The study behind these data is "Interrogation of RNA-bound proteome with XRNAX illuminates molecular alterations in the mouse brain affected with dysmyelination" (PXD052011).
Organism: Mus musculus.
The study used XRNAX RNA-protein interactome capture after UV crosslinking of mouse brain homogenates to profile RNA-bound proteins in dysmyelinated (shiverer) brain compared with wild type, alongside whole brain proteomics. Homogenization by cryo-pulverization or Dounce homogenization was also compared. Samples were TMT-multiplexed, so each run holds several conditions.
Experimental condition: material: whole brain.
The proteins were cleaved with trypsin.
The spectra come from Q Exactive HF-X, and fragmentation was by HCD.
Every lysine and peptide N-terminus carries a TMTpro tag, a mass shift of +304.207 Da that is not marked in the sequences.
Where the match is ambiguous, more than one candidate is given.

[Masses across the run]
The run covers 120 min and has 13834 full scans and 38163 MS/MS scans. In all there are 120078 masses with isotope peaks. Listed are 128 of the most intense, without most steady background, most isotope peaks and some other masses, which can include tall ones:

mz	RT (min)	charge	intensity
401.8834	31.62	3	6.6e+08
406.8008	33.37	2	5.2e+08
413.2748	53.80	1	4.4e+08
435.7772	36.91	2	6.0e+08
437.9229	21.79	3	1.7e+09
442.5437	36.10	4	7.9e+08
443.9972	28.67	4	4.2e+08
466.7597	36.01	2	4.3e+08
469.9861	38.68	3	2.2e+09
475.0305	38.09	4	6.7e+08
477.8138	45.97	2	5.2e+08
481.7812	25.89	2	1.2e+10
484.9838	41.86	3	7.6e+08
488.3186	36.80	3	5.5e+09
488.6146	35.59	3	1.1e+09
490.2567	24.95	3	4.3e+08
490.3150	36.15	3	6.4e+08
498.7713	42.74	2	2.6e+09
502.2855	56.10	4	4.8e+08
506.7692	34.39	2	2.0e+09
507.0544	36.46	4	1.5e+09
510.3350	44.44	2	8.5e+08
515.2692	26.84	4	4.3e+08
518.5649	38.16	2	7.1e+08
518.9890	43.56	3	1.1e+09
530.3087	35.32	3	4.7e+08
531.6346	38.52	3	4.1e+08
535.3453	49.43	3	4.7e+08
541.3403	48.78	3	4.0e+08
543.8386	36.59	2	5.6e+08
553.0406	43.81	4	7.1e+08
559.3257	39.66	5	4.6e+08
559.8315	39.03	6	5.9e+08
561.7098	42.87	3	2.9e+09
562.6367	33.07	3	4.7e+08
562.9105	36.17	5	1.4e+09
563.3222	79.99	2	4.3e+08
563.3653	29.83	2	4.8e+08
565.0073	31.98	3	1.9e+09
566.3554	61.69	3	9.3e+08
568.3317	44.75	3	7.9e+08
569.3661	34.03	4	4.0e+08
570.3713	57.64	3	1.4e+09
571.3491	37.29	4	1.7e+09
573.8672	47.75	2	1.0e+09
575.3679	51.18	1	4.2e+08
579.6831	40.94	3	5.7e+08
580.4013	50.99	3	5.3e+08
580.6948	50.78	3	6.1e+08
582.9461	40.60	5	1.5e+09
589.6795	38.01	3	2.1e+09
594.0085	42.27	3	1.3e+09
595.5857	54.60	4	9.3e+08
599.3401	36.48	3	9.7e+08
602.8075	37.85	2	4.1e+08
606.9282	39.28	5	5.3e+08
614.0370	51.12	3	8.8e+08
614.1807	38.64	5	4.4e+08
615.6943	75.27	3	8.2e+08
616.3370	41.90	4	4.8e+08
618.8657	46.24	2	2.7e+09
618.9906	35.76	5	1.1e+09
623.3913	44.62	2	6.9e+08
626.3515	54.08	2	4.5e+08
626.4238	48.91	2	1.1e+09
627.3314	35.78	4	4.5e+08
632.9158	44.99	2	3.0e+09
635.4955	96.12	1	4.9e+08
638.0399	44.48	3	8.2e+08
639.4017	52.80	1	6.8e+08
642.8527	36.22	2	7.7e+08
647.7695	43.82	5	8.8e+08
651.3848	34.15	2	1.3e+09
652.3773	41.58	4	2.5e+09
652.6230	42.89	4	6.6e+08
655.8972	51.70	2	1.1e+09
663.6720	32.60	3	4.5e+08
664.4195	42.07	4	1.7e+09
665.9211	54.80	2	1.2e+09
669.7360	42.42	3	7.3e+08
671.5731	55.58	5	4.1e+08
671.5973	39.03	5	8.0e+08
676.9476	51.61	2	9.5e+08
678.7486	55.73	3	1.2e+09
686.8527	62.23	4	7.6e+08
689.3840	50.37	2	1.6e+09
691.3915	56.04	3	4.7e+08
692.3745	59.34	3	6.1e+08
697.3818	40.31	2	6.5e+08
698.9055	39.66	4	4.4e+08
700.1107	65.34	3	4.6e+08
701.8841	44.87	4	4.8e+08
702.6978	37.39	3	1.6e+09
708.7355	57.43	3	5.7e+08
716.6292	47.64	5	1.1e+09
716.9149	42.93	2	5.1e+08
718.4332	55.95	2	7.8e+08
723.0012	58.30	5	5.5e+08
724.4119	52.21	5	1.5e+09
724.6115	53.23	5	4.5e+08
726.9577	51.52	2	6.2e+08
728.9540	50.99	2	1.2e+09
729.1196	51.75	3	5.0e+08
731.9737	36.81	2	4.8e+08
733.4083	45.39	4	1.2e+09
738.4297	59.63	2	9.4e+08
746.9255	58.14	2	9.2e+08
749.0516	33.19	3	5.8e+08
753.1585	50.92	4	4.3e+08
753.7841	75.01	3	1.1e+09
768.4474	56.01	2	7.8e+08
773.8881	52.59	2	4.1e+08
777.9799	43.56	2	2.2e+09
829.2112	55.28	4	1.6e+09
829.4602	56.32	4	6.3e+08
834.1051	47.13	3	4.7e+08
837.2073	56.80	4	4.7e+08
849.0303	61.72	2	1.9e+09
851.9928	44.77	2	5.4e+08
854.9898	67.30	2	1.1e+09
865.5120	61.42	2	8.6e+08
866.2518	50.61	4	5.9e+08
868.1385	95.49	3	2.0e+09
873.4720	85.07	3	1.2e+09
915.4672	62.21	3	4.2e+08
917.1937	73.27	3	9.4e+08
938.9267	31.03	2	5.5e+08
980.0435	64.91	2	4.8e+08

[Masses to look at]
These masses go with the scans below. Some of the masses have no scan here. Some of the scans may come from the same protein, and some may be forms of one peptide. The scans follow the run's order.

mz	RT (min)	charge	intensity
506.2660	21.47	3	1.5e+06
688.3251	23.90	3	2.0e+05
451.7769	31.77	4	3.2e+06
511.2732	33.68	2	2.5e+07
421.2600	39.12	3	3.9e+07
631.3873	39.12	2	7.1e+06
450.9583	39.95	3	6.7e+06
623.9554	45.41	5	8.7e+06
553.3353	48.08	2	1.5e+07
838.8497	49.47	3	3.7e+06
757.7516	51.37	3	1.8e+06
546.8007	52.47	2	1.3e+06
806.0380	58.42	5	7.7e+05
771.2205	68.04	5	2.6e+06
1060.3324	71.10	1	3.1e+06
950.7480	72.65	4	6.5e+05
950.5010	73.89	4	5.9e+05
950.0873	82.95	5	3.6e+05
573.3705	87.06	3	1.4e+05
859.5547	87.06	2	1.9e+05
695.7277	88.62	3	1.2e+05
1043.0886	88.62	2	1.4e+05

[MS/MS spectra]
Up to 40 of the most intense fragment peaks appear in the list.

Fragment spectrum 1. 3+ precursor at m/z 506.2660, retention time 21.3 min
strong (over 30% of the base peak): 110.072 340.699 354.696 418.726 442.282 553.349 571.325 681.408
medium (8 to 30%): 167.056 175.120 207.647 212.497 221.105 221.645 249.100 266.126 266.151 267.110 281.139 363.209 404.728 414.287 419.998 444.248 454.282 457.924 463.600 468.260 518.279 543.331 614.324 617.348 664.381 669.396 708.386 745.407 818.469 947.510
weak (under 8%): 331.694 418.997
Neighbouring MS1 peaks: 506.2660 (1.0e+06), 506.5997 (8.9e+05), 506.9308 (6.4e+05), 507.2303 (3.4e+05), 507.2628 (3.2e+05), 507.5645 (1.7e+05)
Sequences that fit:
#1 HEHQVM[Oxidation]LM[Oxidation]R: 0.99
Interpreted peaks:
y1	175.120
b1	442.282
b1^2	221.645
b2	571.325
b3	708.386
b3^2	354.696
b4^2	418.726
b5^2	468.260
a1	414.287
a2	543.331
int. EH-H2O	249.100
int. HQ	266.126
int. EH	267.110
imm H	110.072

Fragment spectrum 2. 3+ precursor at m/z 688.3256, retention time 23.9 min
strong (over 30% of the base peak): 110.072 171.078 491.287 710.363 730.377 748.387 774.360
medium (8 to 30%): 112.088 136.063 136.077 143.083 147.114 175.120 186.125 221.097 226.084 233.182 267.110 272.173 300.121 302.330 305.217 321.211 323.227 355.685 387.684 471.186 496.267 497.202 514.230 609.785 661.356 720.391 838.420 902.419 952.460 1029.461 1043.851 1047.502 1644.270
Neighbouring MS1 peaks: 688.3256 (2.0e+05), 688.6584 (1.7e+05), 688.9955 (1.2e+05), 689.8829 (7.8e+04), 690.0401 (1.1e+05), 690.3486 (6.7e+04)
Sequences that fit:
#1 GEP[Oxidation]GSP[Oxidation]GENGAP[Oxidation]GQM[Oxidation]GPR: 0.40
Interpreted peaks:
y1	175.120
y2	272.173
y7	774.360
y7^2	387.684
y9	902.419
b2	491.287
b4	661.356
b5	748.387
b8	1047.502
y7-CH4SO	710.363
y7-CH4SO^2	355.685
y9-CH4SO	838.420
y10-CH4SO	952.460
b5-H2O	730.377
a5	720.391
int. EP[Oxidation]G	300.121
int. P[Oxidation]GENG	471.186
imm R-NH3	112.088
cleaved tag	305.217

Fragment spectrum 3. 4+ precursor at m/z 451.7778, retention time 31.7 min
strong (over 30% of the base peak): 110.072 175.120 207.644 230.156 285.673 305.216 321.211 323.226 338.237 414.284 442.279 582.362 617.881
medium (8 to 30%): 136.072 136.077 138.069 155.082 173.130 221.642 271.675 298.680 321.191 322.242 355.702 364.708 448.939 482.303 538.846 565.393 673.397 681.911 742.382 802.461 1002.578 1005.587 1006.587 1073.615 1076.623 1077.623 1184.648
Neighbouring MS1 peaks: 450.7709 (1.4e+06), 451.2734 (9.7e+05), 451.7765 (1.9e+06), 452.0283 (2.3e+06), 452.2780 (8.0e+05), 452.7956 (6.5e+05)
Sequences that fit:
#1 HQASINELKR: 0.99
Interpreted peaks:
y1	175.120
y5^2	482.303
y6^2	538.846
y7^2	582.362
y8^2	617.881
y9^2	681.911
b1	442.279
b1^2	221.642
b2^2	285.673
b3^2	321.191
b4^2	364.708
y9-NH3^2	673.397
b4-H2O^2	355.702
a1	414.284
imm H	110.072
cleaved tag	305.216

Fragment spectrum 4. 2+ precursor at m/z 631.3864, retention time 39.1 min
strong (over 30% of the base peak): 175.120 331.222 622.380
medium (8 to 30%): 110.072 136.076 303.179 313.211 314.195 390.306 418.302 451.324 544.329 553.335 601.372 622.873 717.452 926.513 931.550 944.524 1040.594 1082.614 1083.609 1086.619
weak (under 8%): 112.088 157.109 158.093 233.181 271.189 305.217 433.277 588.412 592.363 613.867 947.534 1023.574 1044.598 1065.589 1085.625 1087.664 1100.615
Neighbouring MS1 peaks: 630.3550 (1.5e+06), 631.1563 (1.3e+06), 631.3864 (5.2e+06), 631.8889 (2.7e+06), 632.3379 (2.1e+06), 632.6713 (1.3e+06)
Sequences that fit:
#1 IGLEVDRR: 0.98
Interpreted peaks:
y1	175.120
y2	331.222
b1	418.302
b3	588.412
b4	717.452
b6	931.550
b7^2	544.329
y1-H2O	157.109
y1-NH3	158.093
y2-H2O	313.211
y2-NH3	314.195
a1	390.306
precursor-H2O^2	622.380
precursor-NH3^2	622.873
imm R-NH3	112.088
cleaved tag	305.217

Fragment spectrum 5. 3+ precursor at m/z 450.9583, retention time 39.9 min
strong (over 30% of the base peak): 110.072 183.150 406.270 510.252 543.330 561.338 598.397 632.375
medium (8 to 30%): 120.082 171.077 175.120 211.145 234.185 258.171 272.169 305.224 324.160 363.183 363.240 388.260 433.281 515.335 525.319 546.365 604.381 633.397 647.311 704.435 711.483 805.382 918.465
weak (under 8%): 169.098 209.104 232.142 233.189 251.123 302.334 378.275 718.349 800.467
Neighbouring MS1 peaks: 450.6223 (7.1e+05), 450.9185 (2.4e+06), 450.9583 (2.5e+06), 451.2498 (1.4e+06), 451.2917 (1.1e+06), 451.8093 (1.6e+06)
Sequences that fit: no peptide assigned

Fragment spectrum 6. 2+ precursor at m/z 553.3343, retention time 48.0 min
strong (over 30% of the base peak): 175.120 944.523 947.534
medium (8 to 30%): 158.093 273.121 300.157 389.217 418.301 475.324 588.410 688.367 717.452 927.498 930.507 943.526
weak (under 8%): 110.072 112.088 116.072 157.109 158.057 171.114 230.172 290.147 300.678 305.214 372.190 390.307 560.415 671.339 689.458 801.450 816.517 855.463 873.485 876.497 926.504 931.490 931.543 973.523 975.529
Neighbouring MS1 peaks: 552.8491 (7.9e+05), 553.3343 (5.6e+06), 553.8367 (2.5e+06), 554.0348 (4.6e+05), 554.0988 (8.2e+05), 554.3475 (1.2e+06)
Relative to scan 4, the neutral mass is about 156.10 Da lighter. Shared peaks include that scan's b1, b3, b4, b6 and y1.
Sequences that fit:
#1 IGLEVDR: 0.99
Interpreted peaks:
y1	175.120
y2	290.147
y3	389.217
y6	688.367
b1	418.301
b2	475.324
b3	588.410
b4	717.452
b5	816.517
b6	931.543
y1-H2O	157.109
y1-NH3	158.093
y2-NH3	273.121
y3-NH3	372.190
y6-NH3	671.339
a1	390.307
a3	560.415
a4	689.458
int. GL	171.114
int. GLE	300.157
imm R-NH3	112.088
cleaved tag	305.214

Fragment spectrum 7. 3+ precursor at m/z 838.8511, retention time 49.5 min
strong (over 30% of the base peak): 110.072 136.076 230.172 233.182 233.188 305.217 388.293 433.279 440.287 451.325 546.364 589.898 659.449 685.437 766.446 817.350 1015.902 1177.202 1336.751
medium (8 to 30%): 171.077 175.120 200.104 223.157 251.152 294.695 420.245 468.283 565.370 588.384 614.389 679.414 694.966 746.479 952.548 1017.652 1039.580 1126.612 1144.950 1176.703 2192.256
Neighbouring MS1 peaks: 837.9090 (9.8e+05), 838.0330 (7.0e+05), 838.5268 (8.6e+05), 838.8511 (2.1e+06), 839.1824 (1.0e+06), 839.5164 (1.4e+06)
Sequences that fit:
#1 QLISKPLSSSVSNNK: 0.99
Interpreted peaks:
y1	451.325
y2	565.370
y3	679.414
y4	766.446
y6	952.548
y7	1039.580
y8	1126.612
y10	1336.751
b1	433.279
b2	546.364
b3	659.449
b4	746.479
b5^2	589.898
b7^2	694.966
cleaved tag	305.217

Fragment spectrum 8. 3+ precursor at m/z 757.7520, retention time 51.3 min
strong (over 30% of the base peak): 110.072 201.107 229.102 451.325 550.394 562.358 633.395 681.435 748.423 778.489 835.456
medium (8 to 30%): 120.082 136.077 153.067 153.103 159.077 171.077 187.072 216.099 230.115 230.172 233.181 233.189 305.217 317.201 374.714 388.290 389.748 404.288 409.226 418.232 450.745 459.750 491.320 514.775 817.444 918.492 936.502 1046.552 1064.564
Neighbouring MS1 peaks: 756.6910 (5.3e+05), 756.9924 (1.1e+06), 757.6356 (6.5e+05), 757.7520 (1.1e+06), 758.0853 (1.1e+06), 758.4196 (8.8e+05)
Sequences that fit:
#1 VSAADSTQVDGGTPMVK: 0.99
Interpreted peaks:
y1	451.325
y2	550.394
y3	681.435
y4	778.489
y4^2	389.748
b1	404.288
b2	491.320
b3	562.358
b4	633.395
b5	748.423
b6	835.456
b7	936.502
b8	1064.564
b6-H2O	817.444
b7-H2O	918.492
b8-H2O	1046.552
int. SA	159.077
int. AD	187.072
int. PM-CO	201.107
int. GGT	216.099
int. PM	229.102
int. TQ	230.115
cleaved tag	305.217

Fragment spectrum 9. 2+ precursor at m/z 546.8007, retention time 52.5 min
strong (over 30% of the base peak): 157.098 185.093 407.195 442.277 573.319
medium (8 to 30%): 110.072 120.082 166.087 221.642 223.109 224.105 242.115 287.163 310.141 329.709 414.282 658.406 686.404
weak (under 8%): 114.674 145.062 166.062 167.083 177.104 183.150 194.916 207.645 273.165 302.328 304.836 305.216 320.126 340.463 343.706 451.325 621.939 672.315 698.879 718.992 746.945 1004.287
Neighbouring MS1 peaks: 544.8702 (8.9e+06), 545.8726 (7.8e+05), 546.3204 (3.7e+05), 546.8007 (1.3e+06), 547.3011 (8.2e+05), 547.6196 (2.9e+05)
Sequences that fit:
#1 HMLPSGF: 0.99
Interpreted peaks:
y1	166.087
y2	223.109
y3	310.141
y4	407.195
b1	442.277
b2	573.319
b3	686.404
a1	414.282
a3	658.406
int. SG	145.062
int. PS-CO	157.098
int. PS-H2O	167.083
int. PS	185.093
int. PSG-H2O	224.105
int. PSG	242.115
imm H	110.072
imm F	120.082
cleaved tag	305.216

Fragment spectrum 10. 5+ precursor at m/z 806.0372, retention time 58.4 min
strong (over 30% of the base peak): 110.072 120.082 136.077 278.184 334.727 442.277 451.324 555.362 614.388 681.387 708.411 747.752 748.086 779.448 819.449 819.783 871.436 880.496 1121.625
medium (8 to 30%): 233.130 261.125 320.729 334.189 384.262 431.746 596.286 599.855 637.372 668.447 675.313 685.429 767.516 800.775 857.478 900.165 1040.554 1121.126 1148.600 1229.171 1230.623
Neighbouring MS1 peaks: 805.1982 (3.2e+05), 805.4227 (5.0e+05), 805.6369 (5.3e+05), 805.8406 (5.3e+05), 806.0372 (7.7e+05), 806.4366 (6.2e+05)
Sequences that fit:
#1 FGQAATM[Oxidation]EGIGAIGGTPPAFN[Deamidated]RPAPGAEFAPNKR isolated at M+2: 0.45
#2 FGQAATM[Oxidation]EGIGAIGGTPPAFNRPAPGAEFAPNKR isolated at M+3: 0.25
#3 FGQAATM[Oxidation]EGIGAIGGTPPAFNRPAPGAEFAPN[Deamidated]KR isolated at M+2: 0.15
The 1 Da shift has two readings: isotope or deamidation.
Interpreted peaks, assuming the first:
y18^2	1121.625
y18^3	748.086
y20^3	800.775
y21^2	1229.171
y21^3	819.783
y22^3	857.478
y24^3	900.165
b3	637.372
b4	708.411
b5	779.448
b6	880.496
imm F	120.082

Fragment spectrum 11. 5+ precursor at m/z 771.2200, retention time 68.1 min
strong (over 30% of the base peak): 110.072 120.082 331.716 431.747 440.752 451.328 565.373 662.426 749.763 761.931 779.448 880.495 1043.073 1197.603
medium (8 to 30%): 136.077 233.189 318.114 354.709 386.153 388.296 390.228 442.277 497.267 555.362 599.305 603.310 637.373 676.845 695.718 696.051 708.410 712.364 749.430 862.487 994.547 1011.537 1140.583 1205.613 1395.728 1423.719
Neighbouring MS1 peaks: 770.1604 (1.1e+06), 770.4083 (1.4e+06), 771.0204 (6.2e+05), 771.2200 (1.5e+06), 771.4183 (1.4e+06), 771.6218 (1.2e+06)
Sequences that fit:
#1 FGQAATMEGIGAIGGTPPAFNRPAPGAEFAPNK isolated at M+1: 0.90
Interpreted peaks:
y1	451.328
y2	565.373
y3	662.426
y3^2	331.716
y16^2	994.547
y17^2	1043.073
y17^3	695.718
b3	637.373
b4	708.410
b5	779.448
b6	880.495
b7	1011.537
b8	1140.583
b9	1197.603
b6-H2O	862.487
int. MEG	318.114
imm F	120.082
y17^3 iso1	696.051

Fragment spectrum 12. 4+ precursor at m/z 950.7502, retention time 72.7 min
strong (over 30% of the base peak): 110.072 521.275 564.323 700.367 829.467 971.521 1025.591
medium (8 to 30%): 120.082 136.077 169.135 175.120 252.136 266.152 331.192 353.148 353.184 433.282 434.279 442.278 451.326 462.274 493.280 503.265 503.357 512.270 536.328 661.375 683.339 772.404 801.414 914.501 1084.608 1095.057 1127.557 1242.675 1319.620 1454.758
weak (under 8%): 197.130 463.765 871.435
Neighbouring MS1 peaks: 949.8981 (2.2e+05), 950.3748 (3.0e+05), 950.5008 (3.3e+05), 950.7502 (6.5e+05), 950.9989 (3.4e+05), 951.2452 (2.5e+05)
Sequences that fit:
#1 GAMPPAPVPP[Oxidation]GTPAPPGPATMMPDGTLGLTPPTTER isolated at M+2: 0.25
#2 GAMPPAPVPPGTPAPP[Oxidation]GPATMMPDGTLGLTPPTTER isolated at M+2: 0.25
#3 GAMPPAPVPPGTPAPPGPATMM[Oxidation]PDGTLGLTPPTTER isolated at M+2: 0.15
#4 GAMPPAPVPPGTPAPPGPATM[Oxidation]MPDGTLGLTPPTTER isolated at M+2: 0.15
The doubt is over which residue is modified.
Interpreted peaks, assuming the first:
y1	175.120
y6	700.367
y7	801.414
y8	914.501
y9	971.521
y10	1084.608
y12	1242.675
y14	1454.758
b2	433.282
b3	564.323
b4	661.375
b6	829.467
b8	1025.591
y6-NH3	683.339
a3	536.328
int. PV-CO	169.135
int. PV	197.130
int. PPG	252.136
int. PPA	266.152
int. PPAPV	462.274
int. PPGPAT	521.275

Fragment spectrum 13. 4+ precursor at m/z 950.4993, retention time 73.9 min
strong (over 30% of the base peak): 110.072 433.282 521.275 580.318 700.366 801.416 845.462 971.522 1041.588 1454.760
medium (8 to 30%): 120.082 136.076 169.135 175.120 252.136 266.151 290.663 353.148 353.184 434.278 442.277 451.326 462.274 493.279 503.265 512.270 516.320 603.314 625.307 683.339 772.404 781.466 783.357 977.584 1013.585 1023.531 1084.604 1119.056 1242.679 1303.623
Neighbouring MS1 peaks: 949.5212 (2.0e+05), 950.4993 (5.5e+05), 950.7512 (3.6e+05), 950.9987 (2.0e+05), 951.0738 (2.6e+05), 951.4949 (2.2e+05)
Sequences that fit:
#1 GAM[Oxidation]PPAPVPPGTPAPPGPATMMPDGTLGLTPPTTER isolated at M+1: 0.90
Interpreted peaks:
y1	175.120
y5	603.314
y6	700.366
y7	801.416
y9	971.522
y10	1084.604
y12	1242.679
y14	1454.760
y22^2	1119.056
b3	580.318
b6	845.462
b8	1041.588
y6-NH3	683.339
b8-CH4SO	977.584
a8	1013.585
int. PPG	252.136
int. PPA	266.151
int. PPGT	353.184
int. PPAPV	462.274
int. PPGTPA	521.275

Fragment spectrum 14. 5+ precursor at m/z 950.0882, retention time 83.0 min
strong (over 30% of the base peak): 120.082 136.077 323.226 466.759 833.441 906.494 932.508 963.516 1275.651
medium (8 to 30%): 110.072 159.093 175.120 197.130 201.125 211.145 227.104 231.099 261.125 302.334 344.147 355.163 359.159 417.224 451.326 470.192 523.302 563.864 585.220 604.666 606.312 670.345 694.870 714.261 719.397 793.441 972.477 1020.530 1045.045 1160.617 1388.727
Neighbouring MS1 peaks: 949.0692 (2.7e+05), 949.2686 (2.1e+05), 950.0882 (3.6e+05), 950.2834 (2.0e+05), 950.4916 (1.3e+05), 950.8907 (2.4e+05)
Sequences that fit:
#1 DGELNVLDDILTEVPEQDDELYNPESEQDKNEK isolated at M+1: 0.85
Interpreted peaks:
y1	451.326
y4^2	563.864
y8^2	793.441
y10^2	906.494
y10^3	604.666
y11^2	963.516
y12^2	1045.045
y19^3	972.477
b3	606.312
b4	719.397
b5	833.441
b6	932.508
b8	1160.617
b9	1275.651
b10	1388.727
int. VP	197.130
int. PE	227.104
int. TE	231.099
int. LDD	344.147
int. PEQ	355.163
int. PEQD	470.192
int. PEQDD	585.220
int. PEQDDE	714.261
imm Y	136.077

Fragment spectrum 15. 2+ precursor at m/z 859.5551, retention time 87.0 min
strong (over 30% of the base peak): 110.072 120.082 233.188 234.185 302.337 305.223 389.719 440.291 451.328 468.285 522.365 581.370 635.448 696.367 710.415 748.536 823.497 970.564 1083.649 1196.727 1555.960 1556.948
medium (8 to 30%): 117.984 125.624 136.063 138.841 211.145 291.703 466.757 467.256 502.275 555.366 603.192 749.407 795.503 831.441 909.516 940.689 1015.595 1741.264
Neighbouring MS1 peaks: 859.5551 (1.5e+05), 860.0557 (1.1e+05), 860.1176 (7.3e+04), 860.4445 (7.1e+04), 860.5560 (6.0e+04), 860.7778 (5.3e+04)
Sequences that fit:
#1 YLELFLLAK: 0.99
Interpreted peaks:
y1	451.328
y2	522.365
y3	635.448
y4	748.536
b1	468.285
b2	581.370
b3	710.415
b4	823.497
b5	970.564
b6	1083.649
b7	1196.727
a1	440.291
a4	795.503
imm F	120.082

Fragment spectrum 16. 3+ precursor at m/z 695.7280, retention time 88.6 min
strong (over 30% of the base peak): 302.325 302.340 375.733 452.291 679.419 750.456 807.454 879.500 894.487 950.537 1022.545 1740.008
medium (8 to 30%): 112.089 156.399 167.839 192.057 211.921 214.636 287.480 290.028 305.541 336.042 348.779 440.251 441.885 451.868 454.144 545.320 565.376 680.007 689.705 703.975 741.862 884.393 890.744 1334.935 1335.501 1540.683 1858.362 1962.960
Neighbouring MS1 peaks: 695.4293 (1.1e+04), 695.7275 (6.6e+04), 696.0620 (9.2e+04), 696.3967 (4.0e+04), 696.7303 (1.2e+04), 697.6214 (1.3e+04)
Sequences that fit:
#1 FLNAEALQSYVAWLR: 0.99
Interpreted peaks:
y4	545.320
y6	807.454
y7	894.487
y8	1022.545
b1	452.291
b2	565.376
b3	679.419
b4	750.456
b5	879.500
b6	950.537
precursor-H2O^3	689.705
imm R-NH3	112.089

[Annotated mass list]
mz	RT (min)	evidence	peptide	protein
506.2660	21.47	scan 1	HEHQVM[Oxidation]LM[Oxidation]R	Nono
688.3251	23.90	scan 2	GEP[Oxidation]GSP[Oxidation]GENGAP[Oxidation]GQM[Oxidation]GPR (only a guess)	Col1a1, if the peptide is right
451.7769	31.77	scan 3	HQASINELKR	Epb41l1
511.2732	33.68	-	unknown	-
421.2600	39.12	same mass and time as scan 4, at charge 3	IGLEVDRR	Ythdc1
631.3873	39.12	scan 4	IGLEVDRR	Ythdc1
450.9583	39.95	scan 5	unknown	-
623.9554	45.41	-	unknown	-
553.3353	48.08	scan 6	IGLEVDR	Ythdc1
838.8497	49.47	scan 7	QLISKPLSSSVSNNK	Ythdc1
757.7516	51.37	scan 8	VSAADSTQVDGGTPMVK	Epb41l1
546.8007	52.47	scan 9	HMLPSGF	Rpl32
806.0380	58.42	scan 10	FGQAATM[Oxidation]EGIGAIGGTPPAFN[Deamidated]RPAPGAEFAPNKR isolated at M+2 (uncertain)	Nono
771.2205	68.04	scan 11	FGQAATMEGIGAIGGTPPAFNRPAPGAEFAPNK isolated at M+1	Nono
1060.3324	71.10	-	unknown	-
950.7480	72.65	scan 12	GAMPPAPVPP[Oxidation]GTPAPPGPATMMPDGTLGLTPPTTER isolated at M+2 (site uncertain)	Nono
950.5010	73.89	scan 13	GAM[Oxidation]PPAPVPPGTPAPPGPATMMPDGTLGLTPPTTER isolated at M+1	Nono
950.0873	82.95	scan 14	DGELNVLDDILTEVPEQDDELYNPESEQDKNEK isolated at M+1	Ythdc1
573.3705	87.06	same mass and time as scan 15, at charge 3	YLELFLLAK	Mybbp1a
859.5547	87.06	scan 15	YLELFLLAK	Mybbp1a
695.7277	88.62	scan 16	FLNAEALQSYVAWLR	Mybbp1a
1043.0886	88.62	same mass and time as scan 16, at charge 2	FLNAEALQSYVAWLR	Mybbp1a

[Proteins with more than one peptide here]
- Scans 1, 10, 11, 12 and 13: 4 peptides of Non-POU domain-containing octamer-binding protein (Nono, Q99K48). These scans cover residues 307-315 and 401-470 of its 473 residues.
- Scans 3 and 8: 2 peptides of Band 4.1-like protein 1 (Epb41l1, Q9Z2H5). These scans cover residues 507-516 and 720-736 of its 879 residues.
- Scans 4, 6, 7 and 14: 4 peptides of YTH domain-containing protein 1 (Ythdc1, E9Q5K9). These scans cover residues 10-42, 68-82 and 155-162 of its 736 residues.
- Scans 15 and 16: 2 peptides of Myb-binding protein 1A (Mybbp1a, Q7TPV4). These scans cover residues 212-220 and 395-409 of its 1344 residues.